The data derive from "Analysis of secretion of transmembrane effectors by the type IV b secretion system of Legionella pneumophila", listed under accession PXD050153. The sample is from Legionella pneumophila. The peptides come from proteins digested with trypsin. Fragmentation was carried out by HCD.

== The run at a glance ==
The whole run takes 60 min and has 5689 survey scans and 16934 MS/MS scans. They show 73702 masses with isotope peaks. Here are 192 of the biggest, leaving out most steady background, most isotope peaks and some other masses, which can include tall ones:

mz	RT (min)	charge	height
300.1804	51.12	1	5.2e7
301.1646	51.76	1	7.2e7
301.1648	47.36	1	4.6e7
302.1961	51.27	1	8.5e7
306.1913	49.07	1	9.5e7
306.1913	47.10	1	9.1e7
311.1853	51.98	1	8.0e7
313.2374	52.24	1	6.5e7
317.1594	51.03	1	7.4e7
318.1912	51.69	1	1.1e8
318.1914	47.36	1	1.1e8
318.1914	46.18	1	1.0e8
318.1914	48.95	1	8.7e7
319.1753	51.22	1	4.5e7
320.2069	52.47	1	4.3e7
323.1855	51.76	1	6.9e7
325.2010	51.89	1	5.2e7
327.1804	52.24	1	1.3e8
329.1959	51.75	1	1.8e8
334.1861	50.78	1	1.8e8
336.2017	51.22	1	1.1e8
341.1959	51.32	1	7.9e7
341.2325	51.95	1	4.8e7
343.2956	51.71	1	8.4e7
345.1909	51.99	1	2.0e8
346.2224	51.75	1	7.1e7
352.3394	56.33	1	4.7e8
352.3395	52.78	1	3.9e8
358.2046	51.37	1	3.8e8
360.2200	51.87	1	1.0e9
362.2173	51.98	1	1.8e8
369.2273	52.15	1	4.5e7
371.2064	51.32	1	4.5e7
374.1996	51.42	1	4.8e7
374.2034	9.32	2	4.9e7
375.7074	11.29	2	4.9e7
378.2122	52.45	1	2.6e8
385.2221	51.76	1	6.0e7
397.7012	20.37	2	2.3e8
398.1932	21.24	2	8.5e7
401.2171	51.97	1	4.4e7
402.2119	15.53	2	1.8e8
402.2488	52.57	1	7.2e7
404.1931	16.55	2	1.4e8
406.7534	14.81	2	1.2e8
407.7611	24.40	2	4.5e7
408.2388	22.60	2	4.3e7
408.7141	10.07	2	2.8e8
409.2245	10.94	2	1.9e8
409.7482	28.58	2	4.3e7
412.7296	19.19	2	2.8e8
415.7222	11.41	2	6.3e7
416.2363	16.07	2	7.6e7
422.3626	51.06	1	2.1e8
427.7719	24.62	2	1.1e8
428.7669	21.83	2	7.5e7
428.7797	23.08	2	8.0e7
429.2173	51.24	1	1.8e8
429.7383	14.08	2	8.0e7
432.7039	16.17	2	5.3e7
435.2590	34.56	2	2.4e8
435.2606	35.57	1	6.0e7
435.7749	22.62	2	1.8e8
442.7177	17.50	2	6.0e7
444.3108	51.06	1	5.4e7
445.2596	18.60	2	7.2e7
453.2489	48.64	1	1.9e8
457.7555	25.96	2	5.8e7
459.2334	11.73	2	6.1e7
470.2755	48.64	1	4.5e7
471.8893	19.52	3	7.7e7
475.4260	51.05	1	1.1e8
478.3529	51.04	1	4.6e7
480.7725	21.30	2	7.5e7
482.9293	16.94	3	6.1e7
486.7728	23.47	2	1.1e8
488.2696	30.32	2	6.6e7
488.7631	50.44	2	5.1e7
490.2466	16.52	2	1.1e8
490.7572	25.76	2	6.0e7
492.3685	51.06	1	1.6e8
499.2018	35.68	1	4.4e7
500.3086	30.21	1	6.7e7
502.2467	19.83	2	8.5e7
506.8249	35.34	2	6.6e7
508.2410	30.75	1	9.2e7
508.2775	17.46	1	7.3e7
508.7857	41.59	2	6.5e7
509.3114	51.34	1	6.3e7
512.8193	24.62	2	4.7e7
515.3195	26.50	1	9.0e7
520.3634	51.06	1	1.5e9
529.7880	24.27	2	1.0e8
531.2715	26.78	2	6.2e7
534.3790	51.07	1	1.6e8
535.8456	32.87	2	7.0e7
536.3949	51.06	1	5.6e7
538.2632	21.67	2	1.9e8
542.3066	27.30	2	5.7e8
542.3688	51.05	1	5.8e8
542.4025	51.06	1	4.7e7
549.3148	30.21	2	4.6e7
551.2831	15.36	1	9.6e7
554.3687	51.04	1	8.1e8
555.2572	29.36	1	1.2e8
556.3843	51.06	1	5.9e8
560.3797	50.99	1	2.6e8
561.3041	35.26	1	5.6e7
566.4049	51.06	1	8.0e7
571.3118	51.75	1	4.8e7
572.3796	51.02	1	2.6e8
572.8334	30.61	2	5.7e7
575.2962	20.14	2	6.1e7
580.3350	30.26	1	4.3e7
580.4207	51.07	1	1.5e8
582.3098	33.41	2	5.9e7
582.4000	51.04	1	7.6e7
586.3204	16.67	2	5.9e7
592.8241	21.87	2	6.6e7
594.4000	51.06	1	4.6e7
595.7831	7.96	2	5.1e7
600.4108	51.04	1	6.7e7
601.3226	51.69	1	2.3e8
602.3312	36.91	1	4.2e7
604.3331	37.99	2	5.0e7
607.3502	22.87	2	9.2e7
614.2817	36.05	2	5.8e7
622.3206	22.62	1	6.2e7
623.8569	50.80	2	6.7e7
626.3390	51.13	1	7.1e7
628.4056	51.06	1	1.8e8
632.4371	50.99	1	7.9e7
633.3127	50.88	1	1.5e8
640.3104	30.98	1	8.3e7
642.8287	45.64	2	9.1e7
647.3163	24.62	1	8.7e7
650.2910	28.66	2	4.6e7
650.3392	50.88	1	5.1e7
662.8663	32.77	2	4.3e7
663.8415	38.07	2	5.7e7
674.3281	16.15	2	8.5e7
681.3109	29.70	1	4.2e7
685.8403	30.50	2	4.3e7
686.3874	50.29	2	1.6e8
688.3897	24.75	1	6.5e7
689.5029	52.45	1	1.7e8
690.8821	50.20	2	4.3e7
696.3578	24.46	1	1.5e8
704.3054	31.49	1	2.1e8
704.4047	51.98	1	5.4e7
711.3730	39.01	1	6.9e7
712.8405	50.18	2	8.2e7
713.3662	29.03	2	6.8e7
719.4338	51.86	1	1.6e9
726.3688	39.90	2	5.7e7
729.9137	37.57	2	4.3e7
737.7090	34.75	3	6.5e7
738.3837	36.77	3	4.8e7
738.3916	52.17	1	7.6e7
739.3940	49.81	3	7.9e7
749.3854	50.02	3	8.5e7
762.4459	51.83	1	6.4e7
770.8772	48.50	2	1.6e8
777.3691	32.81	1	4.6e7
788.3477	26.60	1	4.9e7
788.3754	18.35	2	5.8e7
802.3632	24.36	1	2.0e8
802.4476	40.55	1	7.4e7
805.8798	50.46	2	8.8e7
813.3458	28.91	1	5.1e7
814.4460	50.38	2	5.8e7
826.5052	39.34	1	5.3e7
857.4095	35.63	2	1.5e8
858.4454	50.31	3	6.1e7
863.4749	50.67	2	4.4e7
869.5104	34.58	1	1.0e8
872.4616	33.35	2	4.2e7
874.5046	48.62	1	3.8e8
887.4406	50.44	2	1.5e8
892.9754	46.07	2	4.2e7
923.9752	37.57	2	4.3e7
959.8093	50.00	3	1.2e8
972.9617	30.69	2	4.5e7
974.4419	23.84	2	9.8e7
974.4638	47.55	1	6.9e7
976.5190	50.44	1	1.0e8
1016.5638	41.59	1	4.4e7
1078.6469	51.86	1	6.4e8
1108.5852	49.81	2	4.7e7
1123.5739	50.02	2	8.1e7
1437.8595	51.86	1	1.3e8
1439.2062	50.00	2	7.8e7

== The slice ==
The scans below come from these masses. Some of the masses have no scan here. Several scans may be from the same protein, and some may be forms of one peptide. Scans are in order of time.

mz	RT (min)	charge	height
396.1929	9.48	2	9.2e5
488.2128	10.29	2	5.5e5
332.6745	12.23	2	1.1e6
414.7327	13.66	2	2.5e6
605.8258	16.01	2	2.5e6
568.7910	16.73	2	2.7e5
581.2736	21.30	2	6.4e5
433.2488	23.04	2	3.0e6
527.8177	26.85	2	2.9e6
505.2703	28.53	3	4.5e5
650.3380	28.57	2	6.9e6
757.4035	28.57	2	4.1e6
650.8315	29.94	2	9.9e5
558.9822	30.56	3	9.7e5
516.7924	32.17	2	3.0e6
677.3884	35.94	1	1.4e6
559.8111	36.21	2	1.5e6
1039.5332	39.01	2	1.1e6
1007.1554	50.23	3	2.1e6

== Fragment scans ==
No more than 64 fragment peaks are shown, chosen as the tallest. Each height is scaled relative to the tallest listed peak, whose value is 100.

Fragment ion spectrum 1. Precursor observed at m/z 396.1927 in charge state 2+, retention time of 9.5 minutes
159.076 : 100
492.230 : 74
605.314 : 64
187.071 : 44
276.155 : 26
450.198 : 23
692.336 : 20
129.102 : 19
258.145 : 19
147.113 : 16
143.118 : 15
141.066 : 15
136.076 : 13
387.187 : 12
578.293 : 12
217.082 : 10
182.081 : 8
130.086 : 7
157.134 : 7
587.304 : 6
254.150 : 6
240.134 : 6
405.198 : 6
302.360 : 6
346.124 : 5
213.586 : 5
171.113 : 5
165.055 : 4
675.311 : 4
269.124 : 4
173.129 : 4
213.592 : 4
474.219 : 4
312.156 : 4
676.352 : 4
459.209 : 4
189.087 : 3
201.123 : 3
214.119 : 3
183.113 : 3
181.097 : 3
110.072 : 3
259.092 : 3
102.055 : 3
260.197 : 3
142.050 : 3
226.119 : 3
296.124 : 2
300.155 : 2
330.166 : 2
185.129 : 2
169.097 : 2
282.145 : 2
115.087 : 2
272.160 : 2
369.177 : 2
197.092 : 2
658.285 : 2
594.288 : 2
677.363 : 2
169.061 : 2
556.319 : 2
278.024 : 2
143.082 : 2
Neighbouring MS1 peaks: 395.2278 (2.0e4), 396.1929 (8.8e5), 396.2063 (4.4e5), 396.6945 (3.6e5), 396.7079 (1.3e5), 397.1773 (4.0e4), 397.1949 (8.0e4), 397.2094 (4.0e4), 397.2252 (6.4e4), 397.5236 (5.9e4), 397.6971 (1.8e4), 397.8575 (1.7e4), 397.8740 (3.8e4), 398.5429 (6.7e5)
Assignment: DALSEEK (prob. 99%)
Peak assignments: 147.113 y1 | 276.155 y2 | 405.198 y3 | 492.230 y4 | 605.314 y5 | 676.352 y6 | 187.071 b2 | 300.155 b3 | 387.187 b4 | 129.102 y1-H2O | 130.086 y1-NH3 | 258.145 y2-H2O | 474.219 y4-H2O | 587.304 y5-H2O | 330.166 y6-NH3 2+ | 169.061 b2-H2O | 282.145 b3-H2O | 369.177 b4-H2O | 159.076 a2 | 272.160 a3 | 157.134 internal AL-CO | 173.129 internal LS-CO | 183.113 internal LS-H2O | 185.129 internal AL | 189.087 internal SE-CO | 201.123 internal LS | 217.082 internal SE | 259.092 internal EE | 346.124 internal SEE | 459.209 internal LSEE | 102.055 E immonium

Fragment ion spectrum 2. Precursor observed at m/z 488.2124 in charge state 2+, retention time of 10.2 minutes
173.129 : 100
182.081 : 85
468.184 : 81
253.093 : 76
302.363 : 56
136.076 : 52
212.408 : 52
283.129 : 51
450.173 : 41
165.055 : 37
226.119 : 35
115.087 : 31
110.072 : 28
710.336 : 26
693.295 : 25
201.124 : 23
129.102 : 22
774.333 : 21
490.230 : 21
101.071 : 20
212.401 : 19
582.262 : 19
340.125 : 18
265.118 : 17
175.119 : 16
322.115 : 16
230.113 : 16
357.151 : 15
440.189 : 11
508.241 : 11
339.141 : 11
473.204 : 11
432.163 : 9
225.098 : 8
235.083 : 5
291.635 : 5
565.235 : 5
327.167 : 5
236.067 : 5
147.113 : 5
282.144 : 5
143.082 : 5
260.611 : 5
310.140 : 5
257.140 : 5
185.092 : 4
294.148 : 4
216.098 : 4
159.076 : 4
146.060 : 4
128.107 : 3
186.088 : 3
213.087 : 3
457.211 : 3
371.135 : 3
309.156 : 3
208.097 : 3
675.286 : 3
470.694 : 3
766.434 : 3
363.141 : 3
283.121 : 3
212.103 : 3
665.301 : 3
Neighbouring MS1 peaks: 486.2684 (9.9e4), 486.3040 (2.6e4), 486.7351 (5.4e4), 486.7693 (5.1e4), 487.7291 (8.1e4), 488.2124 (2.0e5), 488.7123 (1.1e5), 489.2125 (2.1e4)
Assignment: DHSQPQTY (prob. 99%)
Peak assignments: 182.081 y1 | 283.129 y2 | 508.241 y4 | 253.093 b2 | 340.125 b3 | 468.184 b4 | 565.235 b5 | 283.121 b5 2+ | 693.295 b6 | 265.118 y2-H2O | 490.230 y4-H2O | 235.083 b2-H2O | 322.115 b3-H2O | 450.173 b4-H2O | 675.286 b6-H2O | 225.098 a2 | 440.189 a4 | 665.301 a6 | 212.103 internal QT-H2O | 216.098 internal SQ | 226.119 internal QP | 230.113 internal QT | 309.156 internal PQT-H2O | 327.167 internal PQT | 101.071 Q immonium | 110.072 H immonium | 136.076 Y immonium

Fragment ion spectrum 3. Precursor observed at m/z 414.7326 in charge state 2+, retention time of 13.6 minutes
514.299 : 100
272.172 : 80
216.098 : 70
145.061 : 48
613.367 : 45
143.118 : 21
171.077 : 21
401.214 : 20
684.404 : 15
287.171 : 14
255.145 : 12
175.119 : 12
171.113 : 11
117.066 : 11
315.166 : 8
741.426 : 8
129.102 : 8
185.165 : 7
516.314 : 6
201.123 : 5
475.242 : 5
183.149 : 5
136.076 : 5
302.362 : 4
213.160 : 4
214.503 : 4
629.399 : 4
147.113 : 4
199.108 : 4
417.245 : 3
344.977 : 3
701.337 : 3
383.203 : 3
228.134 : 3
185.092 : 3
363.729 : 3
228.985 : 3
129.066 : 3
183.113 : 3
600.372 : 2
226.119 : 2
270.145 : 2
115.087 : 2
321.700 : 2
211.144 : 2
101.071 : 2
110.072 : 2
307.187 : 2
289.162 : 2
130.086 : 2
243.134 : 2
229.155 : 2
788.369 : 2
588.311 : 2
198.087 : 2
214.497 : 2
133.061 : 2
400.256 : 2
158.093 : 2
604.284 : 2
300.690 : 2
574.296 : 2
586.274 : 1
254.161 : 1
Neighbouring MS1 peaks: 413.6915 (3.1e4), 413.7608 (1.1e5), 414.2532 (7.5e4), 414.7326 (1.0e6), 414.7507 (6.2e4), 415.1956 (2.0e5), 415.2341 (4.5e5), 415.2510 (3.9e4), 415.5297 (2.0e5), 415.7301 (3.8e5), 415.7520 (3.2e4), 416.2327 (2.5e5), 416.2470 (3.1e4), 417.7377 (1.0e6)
Assignment: SGAVLEPR (prob. 99%)
Peak assignments: 175.119 y1 | 272.172 y2 | 401.214 y3 | 514.299 y4 | 613.367 y5 | 307.187 y5 2+ | 684.404 y6 | 741.426 y7 | 145.061 b2 | 216.098 b3 | 315.166 b4 | 158.093 y1-NH3 | 254.161 y2-H2O | 255.145 y2-NH3 | 383.203 y3-H2O | 198.087 b3-H2O | 117.066 a2 | 287.171 a4 | 101.071 internal GA-CO | 129.066 internal GA | 143.118 internal AV-CO | 171.113 internal AV | 185.165 internal VL-CO | 213.160 internal VL | 228.134 internal GAV | 243.134 internal LE

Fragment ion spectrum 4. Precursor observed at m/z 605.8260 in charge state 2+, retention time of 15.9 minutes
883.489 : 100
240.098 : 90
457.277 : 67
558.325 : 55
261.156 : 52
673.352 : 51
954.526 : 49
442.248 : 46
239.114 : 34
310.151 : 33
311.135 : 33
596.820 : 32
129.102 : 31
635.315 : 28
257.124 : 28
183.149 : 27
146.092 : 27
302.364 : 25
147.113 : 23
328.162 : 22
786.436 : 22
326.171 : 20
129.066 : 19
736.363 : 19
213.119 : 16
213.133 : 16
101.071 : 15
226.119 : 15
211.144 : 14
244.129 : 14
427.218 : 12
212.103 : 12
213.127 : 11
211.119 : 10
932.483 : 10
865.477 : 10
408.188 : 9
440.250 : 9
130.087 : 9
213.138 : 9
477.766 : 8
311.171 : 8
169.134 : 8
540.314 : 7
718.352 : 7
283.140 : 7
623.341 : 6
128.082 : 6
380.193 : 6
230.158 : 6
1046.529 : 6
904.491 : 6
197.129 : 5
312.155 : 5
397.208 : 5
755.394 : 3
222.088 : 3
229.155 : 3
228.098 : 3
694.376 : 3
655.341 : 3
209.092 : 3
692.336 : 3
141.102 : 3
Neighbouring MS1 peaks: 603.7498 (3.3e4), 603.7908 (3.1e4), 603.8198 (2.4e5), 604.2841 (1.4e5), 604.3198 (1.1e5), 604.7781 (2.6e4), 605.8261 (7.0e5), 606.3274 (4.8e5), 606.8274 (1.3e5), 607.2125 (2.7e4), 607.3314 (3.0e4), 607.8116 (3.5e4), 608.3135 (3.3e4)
Assignment: QQAPLDTPVNK (prob. 99%)
Peak assignments: 147.113 y1 | 261.156 y2 | 457.277 y4 | 558.325 y5 | 673.352 y6 | 786.436 y7 | 883.489 y8 | 442.248 y8 2+ | 954.526 y9 | 477.766 y9 2+ | 257.124 b2 | 328.162 b3 | 129.102 y1-H2O | 130.087 y1-NH3 | 244.129 y2-NH3 | 440.250 y4-NH3 | 540.314 y5-H2O | 655.341 y6-H2O | 865.477 y8-H2O | 239.114 b2-H2O | 240.098 b2-NH3 | 310.151 b3-H2O | 311.135 b3-NH3 | 408.188 b4-NH3 | 635.315 b6-H2O | 736.363 b7-H2O | 932.483 b9-H2O | 1046.529 b10-H2O | 101.071 a1 | 596.820 p-H2O 2+ | 169.134 internal PV-CO | 183.149 internal PL-CO | 197.129 internal PV | 211.144 internal PL | 311.171 internal PVN | 326.171 internal PLD | 397.208 internal APLD | 427.218 internal PLDT | 623.341 internal PLDTPV

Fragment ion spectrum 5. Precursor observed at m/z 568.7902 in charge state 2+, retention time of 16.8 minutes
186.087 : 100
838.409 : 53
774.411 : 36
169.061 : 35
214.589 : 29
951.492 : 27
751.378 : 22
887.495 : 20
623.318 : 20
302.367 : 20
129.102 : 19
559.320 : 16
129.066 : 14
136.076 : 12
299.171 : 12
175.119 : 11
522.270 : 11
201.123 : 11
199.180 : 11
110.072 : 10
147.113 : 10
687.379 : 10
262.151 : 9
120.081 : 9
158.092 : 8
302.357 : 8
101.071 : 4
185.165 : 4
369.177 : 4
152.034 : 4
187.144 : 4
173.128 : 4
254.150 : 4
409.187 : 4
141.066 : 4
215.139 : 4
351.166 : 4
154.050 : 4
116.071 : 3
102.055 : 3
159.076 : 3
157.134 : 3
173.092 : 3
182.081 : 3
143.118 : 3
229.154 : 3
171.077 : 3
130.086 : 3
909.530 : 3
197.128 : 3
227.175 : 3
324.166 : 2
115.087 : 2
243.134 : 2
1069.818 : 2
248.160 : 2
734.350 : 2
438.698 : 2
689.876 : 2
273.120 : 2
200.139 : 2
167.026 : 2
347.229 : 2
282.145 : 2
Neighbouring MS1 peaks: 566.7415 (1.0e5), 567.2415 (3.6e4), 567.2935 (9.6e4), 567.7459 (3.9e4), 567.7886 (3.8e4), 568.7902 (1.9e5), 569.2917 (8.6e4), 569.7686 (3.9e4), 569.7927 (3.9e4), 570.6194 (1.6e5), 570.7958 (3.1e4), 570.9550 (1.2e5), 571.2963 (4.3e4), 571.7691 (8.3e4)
Assignment: GQLSQTLM(ox)SR (prob. 99%)
Peak assignments: 175.119 y1 | 262.151 y2 | 409.187 y3 | 522.270 y4 | 623.318 y5 | 751.378 y6 | 838.409 y7 | 951.492 y8 | 186.087 b2 | 299.171 b3 | 559.320 y5-CH4SO | 687.379 y6-CH4SO | 734.350 y6-NH3 | 774.411 y7-CH4SO | 887.495 y8-CH4SO | 169.061 b2-NH3 | 282.145 b3-NH3 | 369.177 b4-NH3 | 158.092 a2 | 173.128 internal LS-CO | 187.144 internal TL-CO | 197.128 internal TL-H2O | 201.123 internal LS | 215.139 internal TL | 101.071 Q immonium

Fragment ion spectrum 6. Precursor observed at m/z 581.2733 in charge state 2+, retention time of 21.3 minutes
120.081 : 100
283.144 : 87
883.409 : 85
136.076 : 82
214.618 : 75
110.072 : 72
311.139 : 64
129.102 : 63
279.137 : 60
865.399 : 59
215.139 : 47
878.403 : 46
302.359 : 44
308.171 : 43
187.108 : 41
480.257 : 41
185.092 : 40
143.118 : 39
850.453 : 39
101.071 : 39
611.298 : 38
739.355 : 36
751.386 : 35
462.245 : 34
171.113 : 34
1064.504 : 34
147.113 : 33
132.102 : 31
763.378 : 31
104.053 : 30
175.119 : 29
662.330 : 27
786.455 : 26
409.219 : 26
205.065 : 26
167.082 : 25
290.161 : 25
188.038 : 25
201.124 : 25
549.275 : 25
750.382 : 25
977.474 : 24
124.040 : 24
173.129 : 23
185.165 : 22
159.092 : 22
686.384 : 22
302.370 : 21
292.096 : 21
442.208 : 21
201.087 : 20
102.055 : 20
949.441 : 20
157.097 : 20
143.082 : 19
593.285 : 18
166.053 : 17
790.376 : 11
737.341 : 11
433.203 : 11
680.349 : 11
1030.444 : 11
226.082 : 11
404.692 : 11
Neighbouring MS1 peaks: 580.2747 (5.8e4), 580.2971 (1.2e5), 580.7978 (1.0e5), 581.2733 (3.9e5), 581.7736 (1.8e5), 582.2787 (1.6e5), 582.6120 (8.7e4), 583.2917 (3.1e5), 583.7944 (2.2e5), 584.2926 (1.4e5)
Assignment: GIHTAMQSGM(ox)L (prob. 99%)
Peak assignments: 132.102 y1 | 279.137 y2 | 171.113 b2 | 308.171 b3 | 409.219 b4 | 480.257 b5 | 611.298 b6 | 739.355 b7 | 883.409 b9 | 442.208 b9 2+ | 1030.444 b10 | 215.139 y2-CH4SO | 790.376 y8-CH4SO | 290.161 b3-H2O | 462.245 b5-H2O | 593.285 b6-H2O | 404.692 b8-H2O 2+ | 865.399 b9-H2O | 433.203 b9-H2O 2+ | 143.118 a2 | 549.275 p-CH4SO 2+ | 292.096 internal SGM(ox) | 101.071 Q immonium | 104.053 M immonium | 110.072 H immonium

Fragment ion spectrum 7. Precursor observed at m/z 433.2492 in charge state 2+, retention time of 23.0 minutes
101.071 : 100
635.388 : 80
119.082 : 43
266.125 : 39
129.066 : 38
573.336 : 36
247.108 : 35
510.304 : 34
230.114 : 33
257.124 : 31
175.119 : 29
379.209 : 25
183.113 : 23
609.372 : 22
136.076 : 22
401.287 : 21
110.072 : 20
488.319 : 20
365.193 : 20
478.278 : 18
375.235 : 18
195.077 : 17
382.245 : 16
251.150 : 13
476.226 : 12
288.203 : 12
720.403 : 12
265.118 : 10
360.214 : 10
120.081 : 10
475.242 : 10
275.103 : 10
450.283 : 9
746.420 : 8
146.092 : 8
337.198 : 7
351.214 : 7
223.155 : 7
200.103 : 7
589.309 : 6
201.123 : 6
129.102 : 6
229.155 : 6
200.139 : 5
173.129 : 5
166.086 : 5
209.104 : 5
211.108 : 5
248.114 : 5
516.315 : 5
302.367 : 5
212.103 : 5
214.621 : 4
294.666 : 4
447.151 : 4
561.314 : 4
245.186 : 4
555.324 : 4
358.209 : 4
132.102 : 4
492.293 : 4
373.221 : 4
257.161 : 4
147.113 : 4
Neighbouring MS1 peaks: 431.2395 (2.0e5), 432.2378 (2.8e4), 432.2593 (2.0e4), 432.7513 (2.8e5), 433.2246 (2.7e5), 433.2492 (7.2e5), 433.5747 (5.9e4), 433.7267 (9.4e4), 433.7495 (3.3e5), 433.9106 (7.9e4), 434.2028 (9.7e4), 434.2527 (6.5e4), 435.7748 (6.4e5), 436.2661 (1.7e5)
Assignment: GAQVGAHIL (prob. 99%)
Peak assignments: 132.102 y1 | 245.186 y2 | 382.245 y3 | 510.304 y5 | 609.372 y6 | 129.066 b2 | 257.124 b3 | 720.403 y7-NH3 | 101.071 a2 | 266.125 internal GAH | 365.193 internal VGAH | 379.209 internal GAHI | 110.072 H immonium

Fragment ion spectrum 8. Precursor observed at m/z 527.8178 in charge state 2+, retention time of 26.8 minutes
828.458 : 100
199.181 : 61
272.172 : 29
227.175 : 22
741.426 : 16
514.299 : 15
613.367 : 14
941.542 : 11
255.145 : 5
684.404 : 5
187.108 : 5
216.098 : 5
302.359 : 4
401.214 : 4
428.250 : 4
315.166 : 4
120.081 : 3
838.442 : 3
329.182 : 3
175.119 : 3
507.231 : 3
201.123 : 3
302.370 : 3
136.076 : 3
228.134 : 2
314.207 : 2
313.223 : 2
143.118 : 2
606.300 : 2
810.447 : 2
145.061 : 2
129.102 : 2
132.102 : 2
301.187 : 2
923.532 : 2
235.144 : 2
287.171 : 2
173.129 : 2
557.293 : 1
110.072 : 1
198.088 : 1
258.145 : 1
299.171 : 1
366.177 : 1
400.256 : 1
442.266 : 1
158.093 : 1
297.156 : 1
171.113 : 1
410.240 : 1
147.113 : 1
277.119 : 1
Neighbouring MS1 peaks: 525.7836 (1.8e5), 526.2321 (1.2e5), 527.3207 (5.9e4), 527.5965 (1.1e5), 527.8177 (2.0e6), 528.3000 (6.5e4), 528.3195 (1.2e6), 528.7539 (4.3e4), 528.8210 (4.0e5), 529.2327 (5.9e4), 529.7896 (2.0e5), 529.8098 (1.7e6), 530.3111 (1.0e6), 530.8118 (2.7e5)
Against scan 3, this peptide measures about 226.17 Da heavier. Recurring here: scan 3's y1, y2, y3, y4, y5, y6 and y7. Moved by the same mass: scan 3's b3 to 442.266 (b5 here).
Assignment: ILSGAVLEPR (prob. 99%)
Peak assignments: 175.119 y1 | 272.172 y2 | 401.214 y3 | 514.299 y4 | 613.367 y5 | 684.404 y6 | 741.426 y7 | 828.458 y8 | 941.542 y9 | 227.175 b2 | 314.207 b3 | 442.266 b5 | 158.093 y1-NH3 | 255.145 y2-NH3 | 810.447 y8-H2O | 923.532 y9-H2O | 199.181 a2 | 143.118 internal AV-CO | 145.061 internal SG | 171.113 internal AV | 173.129 internal LS-CO | 198.088 internal SGA-H2O | 201.123 internal LS | 216.098 internal SGA | 228.134 internal GAV | 258.145 internal LSG | 315.166 internal SGAV | 329.182 internal LSGA

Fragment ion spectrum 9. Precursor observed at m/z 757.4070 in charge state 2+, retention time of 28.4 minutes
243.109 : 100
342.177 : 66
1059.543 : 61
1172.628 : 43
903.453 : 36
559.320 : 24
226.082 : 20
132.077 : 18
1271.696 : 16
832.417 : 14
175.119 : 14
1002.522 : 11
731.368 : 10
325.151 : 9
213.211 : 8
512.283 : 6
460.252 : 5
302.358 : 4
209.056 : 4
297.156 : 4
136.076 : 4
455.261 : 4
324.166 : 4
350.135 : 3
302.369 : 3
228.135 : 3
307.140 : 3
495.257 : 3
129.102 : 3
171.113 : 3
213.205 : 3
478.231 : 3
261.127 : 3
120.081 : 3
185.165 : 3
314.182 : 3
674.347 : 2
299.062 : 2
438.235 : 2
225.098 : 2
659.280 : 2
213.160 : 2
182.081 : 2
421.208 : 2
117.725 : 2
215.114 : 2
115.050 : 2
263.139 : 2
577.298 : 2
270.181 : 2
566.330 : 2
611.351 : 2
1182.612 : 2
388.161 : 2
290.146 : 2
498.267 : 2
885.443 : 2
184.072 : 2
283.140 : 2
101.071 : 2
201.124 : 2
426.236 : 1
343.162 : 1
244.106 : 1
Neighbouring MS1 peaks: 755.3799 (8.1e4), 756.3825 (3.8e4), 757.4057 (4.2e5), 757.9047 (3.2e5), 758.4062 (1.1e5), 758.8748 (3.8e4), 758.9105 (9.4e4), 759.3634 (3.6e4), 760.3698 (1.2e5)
Assignment: NQVIGVATGDVGIDR (prob. 99%)
Peak assignments: 175.119 y1 | 290.146 y2 | 460.252 y4 | 559.320 y5 | 674.347 y6 | 731.368 y7 | 832.417 y8 | 903.453 y9 | 1002.522 y10 | 1059.543 y11 | 1172.628 y12 | 1271.696 y13 | 243.109 b2 | 342.177 b3 | 455.261 b4 | 512.283 b5 | 611.351 b6 | 885.443 y9-H2O | 225.098 b2-H2O | 226.082 b2-NH3 | 324.166 b3-H2O | 325.151 b3-NH3 | 438.235 b4-NH3 | 495.257 b5-NH3 | 215.114 a2 | 314.182 a3 | 171.113 internal IG | 185.165 internal VI-CO | 213.160 internal VI | 228.135 internal QV | 270.181 internal VIG | 101.071 Q immonium

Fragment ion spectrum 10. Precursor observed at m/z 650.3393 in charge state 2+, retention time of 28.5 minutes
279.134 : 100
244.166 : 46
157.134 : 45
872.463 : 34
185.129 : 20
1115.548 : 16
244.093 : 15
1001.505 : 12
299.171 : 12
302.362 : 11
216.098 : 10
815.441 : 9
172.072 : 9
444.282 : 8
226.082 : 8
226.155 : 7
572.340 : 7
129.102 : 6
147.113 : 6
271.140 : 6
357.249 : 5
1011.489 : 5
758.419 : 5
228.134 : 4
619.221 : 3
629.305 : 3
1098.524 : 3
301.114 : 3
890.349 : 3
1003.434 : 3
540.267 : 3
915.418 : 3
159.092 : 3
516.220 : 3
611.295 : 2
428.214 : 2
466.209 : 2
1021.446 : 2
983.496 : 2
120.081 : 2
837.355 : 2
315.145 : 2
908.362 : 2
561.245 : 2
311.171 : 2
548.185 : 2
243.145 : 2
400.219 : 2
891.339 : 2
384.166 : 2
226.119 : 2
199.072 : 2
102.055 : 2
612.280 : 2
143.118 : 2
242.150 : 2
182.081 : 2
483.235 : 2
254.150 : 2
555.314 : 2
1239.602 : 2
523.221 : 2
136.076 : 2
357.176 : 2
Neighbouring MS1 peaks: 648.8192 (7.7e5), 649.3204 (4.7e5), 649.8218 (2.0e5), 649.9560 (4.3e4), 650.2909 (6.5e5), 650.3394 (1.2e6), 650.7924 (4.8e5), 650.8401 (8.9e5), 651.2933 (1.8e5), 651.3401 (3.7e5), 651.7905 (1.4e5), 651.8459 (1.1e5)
Assignment: ALNEGGWQSLPK (prob. 99%)
Peak assignments: 147.113 y1 | 244.166 y2 | 357.249 y3 | 444.282 y4 | 572.340 y5 | 758.419 y6 | 815.441 y7 | 872.463 y8 | 1001.505 y9 | 1115.548 y10 | 185.129 b2 | 299.171 b3 | 428.214 b4 | 129.102 y1-H2O | 226.155 y2-H2O | 555.314 y5-NH3 | 983.496 y9-H2O | 1098.524 y10-NH3 | 157.134 a2 | 400.219 a4 | 216.098 internal QS | 226.082 internal NE-H2O | 228.134 internal LN | 244.093 internal NE | 301.114 internal NEG | 315.145 internal WQ | 357.176 internal LNE | 102.055 E immonium | 159.092 W immonium

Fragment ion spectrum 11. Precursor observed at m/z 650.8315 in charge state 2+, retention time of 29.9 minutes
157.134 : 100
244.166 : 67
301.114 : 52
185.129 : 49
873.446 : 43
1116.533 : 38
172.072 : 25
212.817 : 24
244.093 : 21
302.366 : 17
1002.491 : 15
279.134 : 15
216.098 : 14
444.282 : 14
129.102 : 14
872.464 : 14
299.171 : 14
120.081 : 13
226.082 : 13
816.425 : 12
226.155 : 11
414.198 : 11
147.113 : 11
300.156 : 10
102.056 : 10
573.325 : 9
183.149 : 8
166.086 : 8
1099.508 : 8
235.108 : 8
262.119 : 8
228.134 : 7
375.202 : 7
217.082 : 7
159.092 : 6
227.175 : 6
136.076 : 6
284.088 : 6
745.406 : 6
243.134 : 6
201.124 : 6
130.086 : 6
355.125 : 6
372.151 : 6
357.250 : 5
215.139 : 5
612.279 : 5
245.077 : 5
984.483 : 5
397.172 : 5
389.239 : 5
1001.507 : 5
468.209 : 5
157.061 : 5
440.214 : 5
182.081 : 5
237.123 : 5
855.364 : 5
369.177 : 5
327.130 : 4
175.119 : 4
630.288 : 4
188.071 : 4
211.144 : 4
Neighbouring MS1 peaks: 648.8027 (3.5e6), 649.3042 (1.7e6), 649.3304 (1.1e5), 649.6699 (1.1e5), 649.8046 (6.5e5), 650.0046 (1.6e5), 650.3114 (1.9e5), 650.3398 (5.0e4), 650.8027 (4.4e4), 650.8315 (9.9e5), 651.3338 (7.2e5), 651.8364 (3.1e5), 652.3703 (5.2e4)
Against scan 10, the neutral mass is about 0.98 Da heavier. Shared peaks include scan 10's b2, b3, y1, y2, y3 and y4. Shifted by that mass: that scan's y5 to 573.325, y7 to 816.425, y8 to 873.446, y9 to 1002.491, y10 to 1116.533.
Assignment: ALNEGGWQ(deam)SLPK (prob. 99%)
Peak assignments: 147.113 y1 | 244.166 y2 | 357.250 y3 | 444.282 y4 | 573.325 y5 | 816.425 y7 | 873.446 y8 | 1002.491 y9 | 1116.533 y10 | 185.129 b2 | 299.171 b3 | 129.102 y1-H2O | 130.086 y1-NH3 | 226.155 y2-H2O | 984.483 y9-H2O | 1099.508 y10-NH3 | 468.209 b5-NH3 | 157.134 a2 | 183.149 internal LP-CO | 201.124 internal SL | 211.144 internal LP | 216.098 internal NE-CO | 217.082 internal Q(deam)S | 226.082 internal NE-H2O | 228.134 internal LN | 244.093 internal NE | 301.114 internal NEG | 414.198 internal LNEG | 102.056 E immonium | 159.092 W immonium

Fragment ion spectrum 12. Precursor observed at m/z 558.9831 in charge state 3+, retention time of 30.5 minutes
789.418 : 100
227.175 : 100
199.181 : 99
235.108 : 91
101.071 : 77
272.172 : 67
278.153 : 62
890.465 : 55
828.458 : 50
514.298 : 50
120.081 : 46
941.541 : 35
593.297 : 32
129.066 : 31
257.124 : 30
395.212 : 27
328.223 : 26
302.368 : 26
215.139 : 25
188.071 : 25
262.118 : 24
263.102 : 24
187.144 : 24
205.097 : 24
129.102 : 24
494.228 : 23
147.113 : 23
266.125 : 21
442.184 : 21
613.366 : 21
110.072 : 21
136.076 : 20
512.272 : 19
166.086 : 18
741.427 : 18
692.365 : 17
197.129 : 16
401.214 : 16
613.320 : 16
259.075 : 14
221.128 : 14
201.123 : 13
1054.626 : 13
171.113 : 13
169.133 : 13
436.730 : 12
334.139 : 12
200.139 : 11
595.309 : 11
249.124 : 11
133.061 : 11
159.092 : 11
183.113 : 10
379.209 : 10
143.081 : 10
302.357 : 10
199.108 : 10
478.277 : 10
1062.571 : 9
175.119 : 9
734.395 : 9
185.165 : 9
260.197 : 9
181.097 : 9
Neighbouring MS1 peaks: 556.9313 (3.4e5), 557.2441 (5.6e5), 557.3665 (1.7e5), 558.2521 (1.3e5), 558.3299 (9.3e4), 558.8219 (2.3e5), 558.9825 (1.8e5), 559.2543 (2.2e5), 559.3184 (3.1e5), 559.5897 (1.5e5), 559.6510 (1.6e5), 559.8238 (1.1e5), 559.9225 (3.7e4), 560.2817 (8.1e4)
Compared with scan 8, the neutral mass is about 620.31 Da heavier. The peaks in common include that scan's y1, y2, y3, y4, y5, y7, y8 and y9. Shifted by that mass: that scan's b5 to 1062.571 (b12 here).
Assignment: GAQVGAHILSGAVLEPR (prob. 99%)
Peak assignments: 175.119 y1 | 272.172 y2 | 401.214 y3 | 514.298 y4 | 613.366 y5 | 741.427 y7 | 828.458 y8 | 941.541 y9 | 1054.626 y10 | 129.066 b2 | 257.124 b3 | 734.395 b8 | 1062.571 b12 | 101.071 a2 | 266.125 internal GAH | 379.209 internal GAHI | 110.072 H immonium

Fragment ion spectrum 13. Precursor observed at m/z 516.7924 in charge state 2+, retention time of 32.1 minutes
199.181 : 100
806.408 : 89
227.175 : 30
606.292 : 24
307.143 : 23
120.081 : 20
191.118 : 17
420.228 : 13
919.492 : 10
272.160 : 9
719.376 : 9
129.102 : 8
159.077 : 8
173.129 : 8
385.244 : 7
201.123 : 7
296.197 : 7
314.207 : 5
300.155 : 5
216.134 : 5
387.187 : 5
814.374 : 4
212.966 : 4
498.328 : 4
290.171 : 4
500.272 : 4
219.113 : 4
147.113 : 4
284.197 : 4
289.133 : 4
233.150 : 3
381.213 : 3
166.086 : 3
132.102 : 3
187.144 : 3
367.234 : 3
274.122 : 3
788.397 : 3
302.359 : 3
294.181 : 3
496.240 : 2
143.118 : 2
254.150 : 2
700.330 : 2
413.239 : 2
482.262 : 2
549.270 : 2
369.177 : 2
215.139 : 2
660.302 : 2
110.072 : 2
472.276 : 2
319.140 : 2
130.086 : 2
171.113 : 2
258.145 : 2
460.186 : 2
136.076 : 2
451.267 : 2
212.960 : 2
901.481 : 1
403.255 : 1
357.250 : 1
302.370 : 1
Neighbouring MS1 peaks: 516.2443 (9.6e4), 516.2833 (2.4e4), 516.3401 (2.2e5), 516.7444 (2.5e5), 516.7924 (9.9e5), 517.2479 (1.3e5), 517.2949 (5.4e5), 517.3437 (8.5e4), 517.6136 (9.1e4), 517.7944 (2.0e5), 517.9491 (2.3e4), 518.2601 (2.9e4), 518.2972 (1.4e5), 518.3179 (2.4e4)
Assignment: IISLGELC(cam)K (prob. 99%)
Peak assignments: 147.113 y1 | 307.143 y2 | 420.228 y3 | 549.270 y4 | 606.292 y5 | 719.376 y6 | 806.408 y7 | 919.492 y8 | 227.175 b2 | 314.207 b3 | 129.102 y1-H2O | 130.086 y1-NH3 | 289.133 y2-H2O | 788.397 y7-H2O | 901.481 y8-H2O | 296.197 b3-H2O | 199.181 a2 | 143.118 internal LG-CO | 171.113 internal LG | 173.129 internal IS-CO | 201.123 internal IS | 258.145 internal SLG | 274.122 internal LC(cam) | 300.155 internal LGE | 387.187 internal SLGE | 413.239 internal LGEL | 460.186 internal GELC(cam)

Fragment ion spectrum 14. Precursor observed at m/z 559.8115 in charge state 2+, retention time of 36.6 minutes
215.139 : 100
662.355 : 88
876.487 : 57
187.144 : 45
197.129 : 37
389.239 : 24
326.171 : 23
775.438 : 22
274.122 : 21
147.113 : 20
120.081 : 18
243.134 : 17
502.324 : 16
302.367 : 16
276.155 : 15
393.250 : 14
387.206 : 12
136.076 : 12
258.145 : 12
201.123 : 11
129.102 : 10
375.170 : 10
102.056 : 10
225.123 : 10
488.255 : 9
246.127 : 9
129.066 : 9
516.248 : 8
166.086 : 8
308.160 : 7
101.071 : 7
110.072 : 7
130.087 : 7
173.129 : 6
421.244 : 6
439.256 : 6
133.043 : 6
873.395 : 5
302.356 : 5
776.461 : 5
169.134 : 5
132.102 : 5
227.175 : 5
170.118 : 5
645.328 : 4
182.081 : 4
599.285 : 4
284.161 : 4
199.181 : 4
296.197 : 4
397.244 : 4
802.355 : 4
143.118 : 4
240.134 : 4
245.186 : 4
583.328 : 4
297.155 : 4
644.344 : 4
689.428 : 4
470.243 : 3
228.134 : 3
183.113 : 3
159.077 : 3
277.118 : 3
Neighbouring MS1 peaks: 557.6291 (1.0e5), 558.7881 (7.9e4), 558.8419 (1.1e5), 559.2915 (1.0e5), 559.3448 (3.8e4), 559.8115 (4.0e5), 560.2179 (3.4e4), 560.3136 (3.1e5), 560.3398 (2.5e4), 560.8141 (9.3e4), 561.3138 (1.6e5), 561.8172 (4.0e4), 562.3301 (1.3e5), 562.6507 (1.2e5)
Assignment: EITIC(cam)ILEK (prob. 99%)
Peak assignments: 147.113 y1 | 276.155 y2 | 389.239 y3 | 502.324 y4 | 662.355 y5 | 775.438 y6 | 876.487 y7 | 243.134 b2 | 129.102 y1-H2O | 130.087 y1-NH3 | 258.145 y2-H2O | 644.344 y5-H2O | 645.328 y5-NH3 | 225.123 b2-H2O | 326.171 b3-H2O | 439.256 b4-H2O | 599.285 b5-H2O | 102.056 a1 | 215.139 a2 | 199.181 internal IL-CO | 227.175 internal IL | 246.127 internal IC(cam)-CO | 274.122 internal IC(cam) | 375.170 internal TIC(cam) | 387.206 internal IC(cam)I | 488.255 internal ITIC(cam) | 516.248 internal C(cam)ILE | 133.043 C(cam) immonium

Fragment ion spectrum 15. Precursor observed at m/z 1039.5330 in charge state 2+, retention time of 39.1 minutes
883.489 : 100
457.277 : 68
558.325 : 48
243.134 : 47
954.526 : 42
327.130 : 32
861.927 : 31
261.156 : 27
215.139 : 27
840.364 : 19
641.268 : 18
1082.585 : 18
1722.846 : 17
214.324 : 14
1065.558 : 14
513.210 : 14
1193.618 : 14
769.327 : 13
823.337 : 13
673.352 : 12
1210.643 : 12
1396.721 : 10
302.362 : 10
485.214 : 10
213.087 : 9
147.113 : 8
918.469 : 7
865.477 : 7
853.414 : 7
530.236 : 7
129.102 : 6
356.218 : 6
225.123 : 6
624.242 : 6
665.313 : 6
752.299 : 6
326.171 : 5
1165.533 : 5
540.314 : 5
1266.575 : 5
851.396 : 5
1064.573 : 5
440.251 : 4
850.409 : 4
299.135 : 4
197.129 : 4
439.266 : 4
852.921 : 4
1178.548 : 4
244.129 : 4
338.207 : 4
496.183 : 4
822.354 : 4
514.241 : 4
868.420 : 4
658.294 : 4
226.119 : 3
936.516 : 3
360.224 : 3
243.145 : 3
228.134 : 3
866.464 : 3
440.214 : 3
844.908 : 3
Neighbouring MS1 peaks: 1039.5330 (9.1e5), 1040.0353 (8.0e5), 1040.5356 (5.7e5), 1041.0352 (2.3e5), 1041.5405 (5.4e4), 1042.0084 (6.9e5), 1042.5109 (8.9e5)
Against scan 4, this peptide measures about 867.41 Da heavier. The peaks in common include that scan's y1, y2, y4, y5, y6, y8 and y9.
Assignment: ELLPDNWQQAPLDTPVNK (prob. 99%)
Peak assignments: 147.113 y1 | 261.156 y2 | 360.224 y3 | 457.277 y4 | 558.325 y5 | 673.352 y6 | 883.489 y8 | 954.526 y9 | 1082.585 y10 | 1210.643 y11 | 1396.721 y12 | 1722.846 y15 | 861.927 y15 2+ | 918.469 y16 2+ | 243.134 b2 | 356.218 b3 | 868.420 b7 | 129.102 y1-H2O | 243.145 y2-H2O | 244.129 y2-NH3 | 439.266 y4-H2O | 440.251 y4-NH3 | 540.314 y5-H2O | 865.477 y8-H2O | 866.464 y8-NH3 | 936.516 y9-H2O | 1064.573 y10-H2O | 1065.558 y10-NH3 | 1193.618 y11-NH3 | 852.921 y15-H2O 2+ | 853.414 y15-NH3 2+ | 225.123 b2-H2O | 338.207 b3-H2O | 665.313 b6-NH3 | 850.409 b7-H2O | 851.396 b7-NH3 | 1178.548 b10-NH3 | 215.139 a2 | 197.129 internal PV | 213.087 internal PD | 326.171 internal LPD | 327.130 internal PDN | 440.214 internal LPDN | 513.210 internal PDNW | 514.241 internal WQQA | 641.268 internal PDNWQ | 769.327 internal PDNWQQ

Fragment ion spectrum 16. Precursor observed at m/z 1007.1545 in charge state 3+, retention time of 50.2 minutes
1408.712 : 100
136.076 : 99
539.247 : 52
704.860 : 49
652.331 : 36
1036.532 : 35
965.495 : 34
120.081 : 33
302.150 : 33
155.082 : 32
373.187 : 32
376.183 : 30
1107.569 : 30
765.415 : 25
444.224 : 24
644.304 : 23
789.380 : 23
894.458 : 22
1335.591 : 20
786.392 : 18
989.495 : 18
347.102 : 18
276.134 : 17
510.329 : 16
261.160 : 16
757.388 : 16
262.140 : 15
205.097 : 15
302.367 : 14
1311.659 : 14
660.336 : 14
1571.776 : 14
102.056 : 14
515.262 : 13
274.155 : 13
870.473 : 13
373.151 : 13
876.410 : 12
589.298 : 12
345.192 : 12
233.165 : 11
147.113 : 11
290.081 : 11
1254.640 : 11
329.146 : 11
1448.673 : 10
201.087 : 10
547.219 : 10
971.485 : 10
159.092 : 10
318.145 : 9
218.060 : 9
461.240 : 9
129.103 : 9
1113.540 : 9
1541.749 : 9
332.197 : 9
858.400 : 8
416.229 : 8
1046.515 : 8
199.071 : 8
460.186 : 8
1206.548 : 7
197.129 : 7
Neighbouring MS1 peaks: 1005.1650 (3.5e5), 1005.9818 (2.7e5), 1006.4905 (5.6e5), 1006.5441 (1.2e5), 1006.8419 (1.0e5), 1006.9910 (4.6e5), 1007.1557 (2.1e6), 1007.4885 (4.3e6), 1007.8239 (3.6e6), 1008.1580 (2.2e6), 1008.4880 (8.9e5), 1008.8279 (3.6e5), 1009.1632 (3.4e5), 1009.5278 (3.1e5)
Assignment: FLAEQAESLGC(cam)EIYPGFAAAEILYNDK (prob. 99%)
Peak assignments: 147.113 y1 | 262.140 y2 | 376.183 y3 | 539.247 y4 | 652.331 y5 | 765.415 y6 | 894.458 y7 | 965.495 y8 | 1036.532 y9 | 1107.569 y10 | 1254.640 y11 | 1311.659 y12 | 1408.712 y13 | 704.860 y13 2+ | 1571.776 y14 | 786.392 y14 2+ | 261.160 b2 | 332.197 b3 | 461.240 b4 | 589.298 b5 | 660.336 b6 | 789.380 b7 | 876.410 b8 | 989.495 b9 | 1046.515 b10 | 1206.548 b11 | 1335.591 b12 | 1448.673 b13 | 129.103 y1-H2O | 858.400 b8-H2O | 971.485 b9-H2O | 233.165 a2 | 155.082 internal PG | 201.087 internal AE | 205.097 internal GF | 218.060 internal GC(cam) | 276.134 internal GFA | 290.081 internal C(cam)E | 302.150 internal PGF | 318.145 internal YPG | 329.146 internal AEQ | 347.102 internal GC(cam)E | 373.187 internal PGFA | 444.224 internal PGFAA | 460.186 internal LGC(cam)E | 515.262 internal PGFAAA | 102.056 E immonium | 120.081 F immonium | 136.076 Y immonium

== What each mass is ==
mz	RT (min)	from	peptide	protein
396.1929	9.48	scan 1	DALSEEK	Electron transfer flavoprotein-ubiquinone oxidoreductase (A0AAN5SZP2)
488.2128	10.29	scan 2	DHSQPQTY	Electron transfer flavoprotein-ubiquinone oxidoreductase (A0AAN5SZP2)
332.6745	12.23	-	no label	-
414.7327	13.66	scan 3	SGAVLEPR	Electron transfer flavoprotein-ubiquinone oxidoreductase (A0AAN5SZP2)
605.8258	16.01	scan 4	QQAPLDTPVNK	Electron transfer flavoprotein-ubiquinone oxidoreductase (A0AAN5SZP2)
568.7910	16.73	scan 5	GQLSQTLM(ox)SR	Electron transfer flavoprotein-ubiquinone oxidoreductase (A0AAN5SZP2)
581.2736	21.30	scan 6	GIHTAMQSGM(ox)L	Electron transfer flavoprotein-ubiquinone oxidoreductase (A0AAN5SZP2)
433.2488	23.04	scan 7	GAQVGAHIL	Electron transfer flavoprotein-ubiquinone oxidoreductase (A0AAN5SZP2)
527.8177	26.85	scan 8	ILSGAVLEPR	Electron transfer flavoprotein-ubiquinone oxidoreductase (A0AAN5SZP2)
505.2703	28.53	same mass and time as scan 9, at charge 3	NQVIGVATGDVGIDR	Electron transfer flavoprotein-ubiquinone oxidoreductase (A0AAN5SZP2)
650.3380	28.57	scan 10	ALNEGGWQSLPK	Electron transfer flavoprotein-ubiquinone oxidoreductase (A0AAN5SZP2)
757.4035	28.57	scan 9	NQVIGVATGDVGIDR	Electron transfer flavoprotein-ubiquinone oxidoreductase (A0AAN5SZP2)
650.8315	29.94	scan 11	ALNEGGWQ(deam)SLPK	Electron transfer flavoprotein-ubiquinone oxidoreductase (A0AAN5SZP2)
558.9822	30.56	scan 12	GAQVGAHILSGAVLEPR	Electron transfer flavoprotein-ubiquinone oxidoreductase (A0AAN5SZP2)
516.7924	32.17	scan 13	IISLGELC(cam)K	Electron transfer flavoprotein-ubiquinone oxidoreductase (A0AAN5SZP2)
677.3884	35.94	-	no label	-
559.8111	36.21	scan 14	EITIC(cam)ILEK	Electron transfer flavoprotein-ubiquinone oxidoreductase (A0AAN5SZP2)
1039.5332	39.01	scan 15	ELLPDNWQQAPLDTPVNK	Electron transfer flavoprotein-ubiquinone oxidoreductase (A0AAN5SZP2)
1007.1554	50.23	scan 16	FLAEQAESLGC(cam)EIYPGFAAAEILYNDK	Electron transfer flavoprotein-ubiquinone oxidoreductase (A0AAN5SZP2)

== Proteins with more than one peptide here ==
- Scans 1, 2, 3, 4, 5, 6, 7, 8, 9, 10, 11, 12, 13, 14, 15 and 16: 15 peptides of Electron transfer flavoprotein-ubiquinone oxidoreductase (JBJ86_02290, A0AAN5SZP2). These scans cover residues 36-61, 65-82, 109-159, 186-195, 200-207, 299-310, 333-343 and 350-356 of its 543 residues.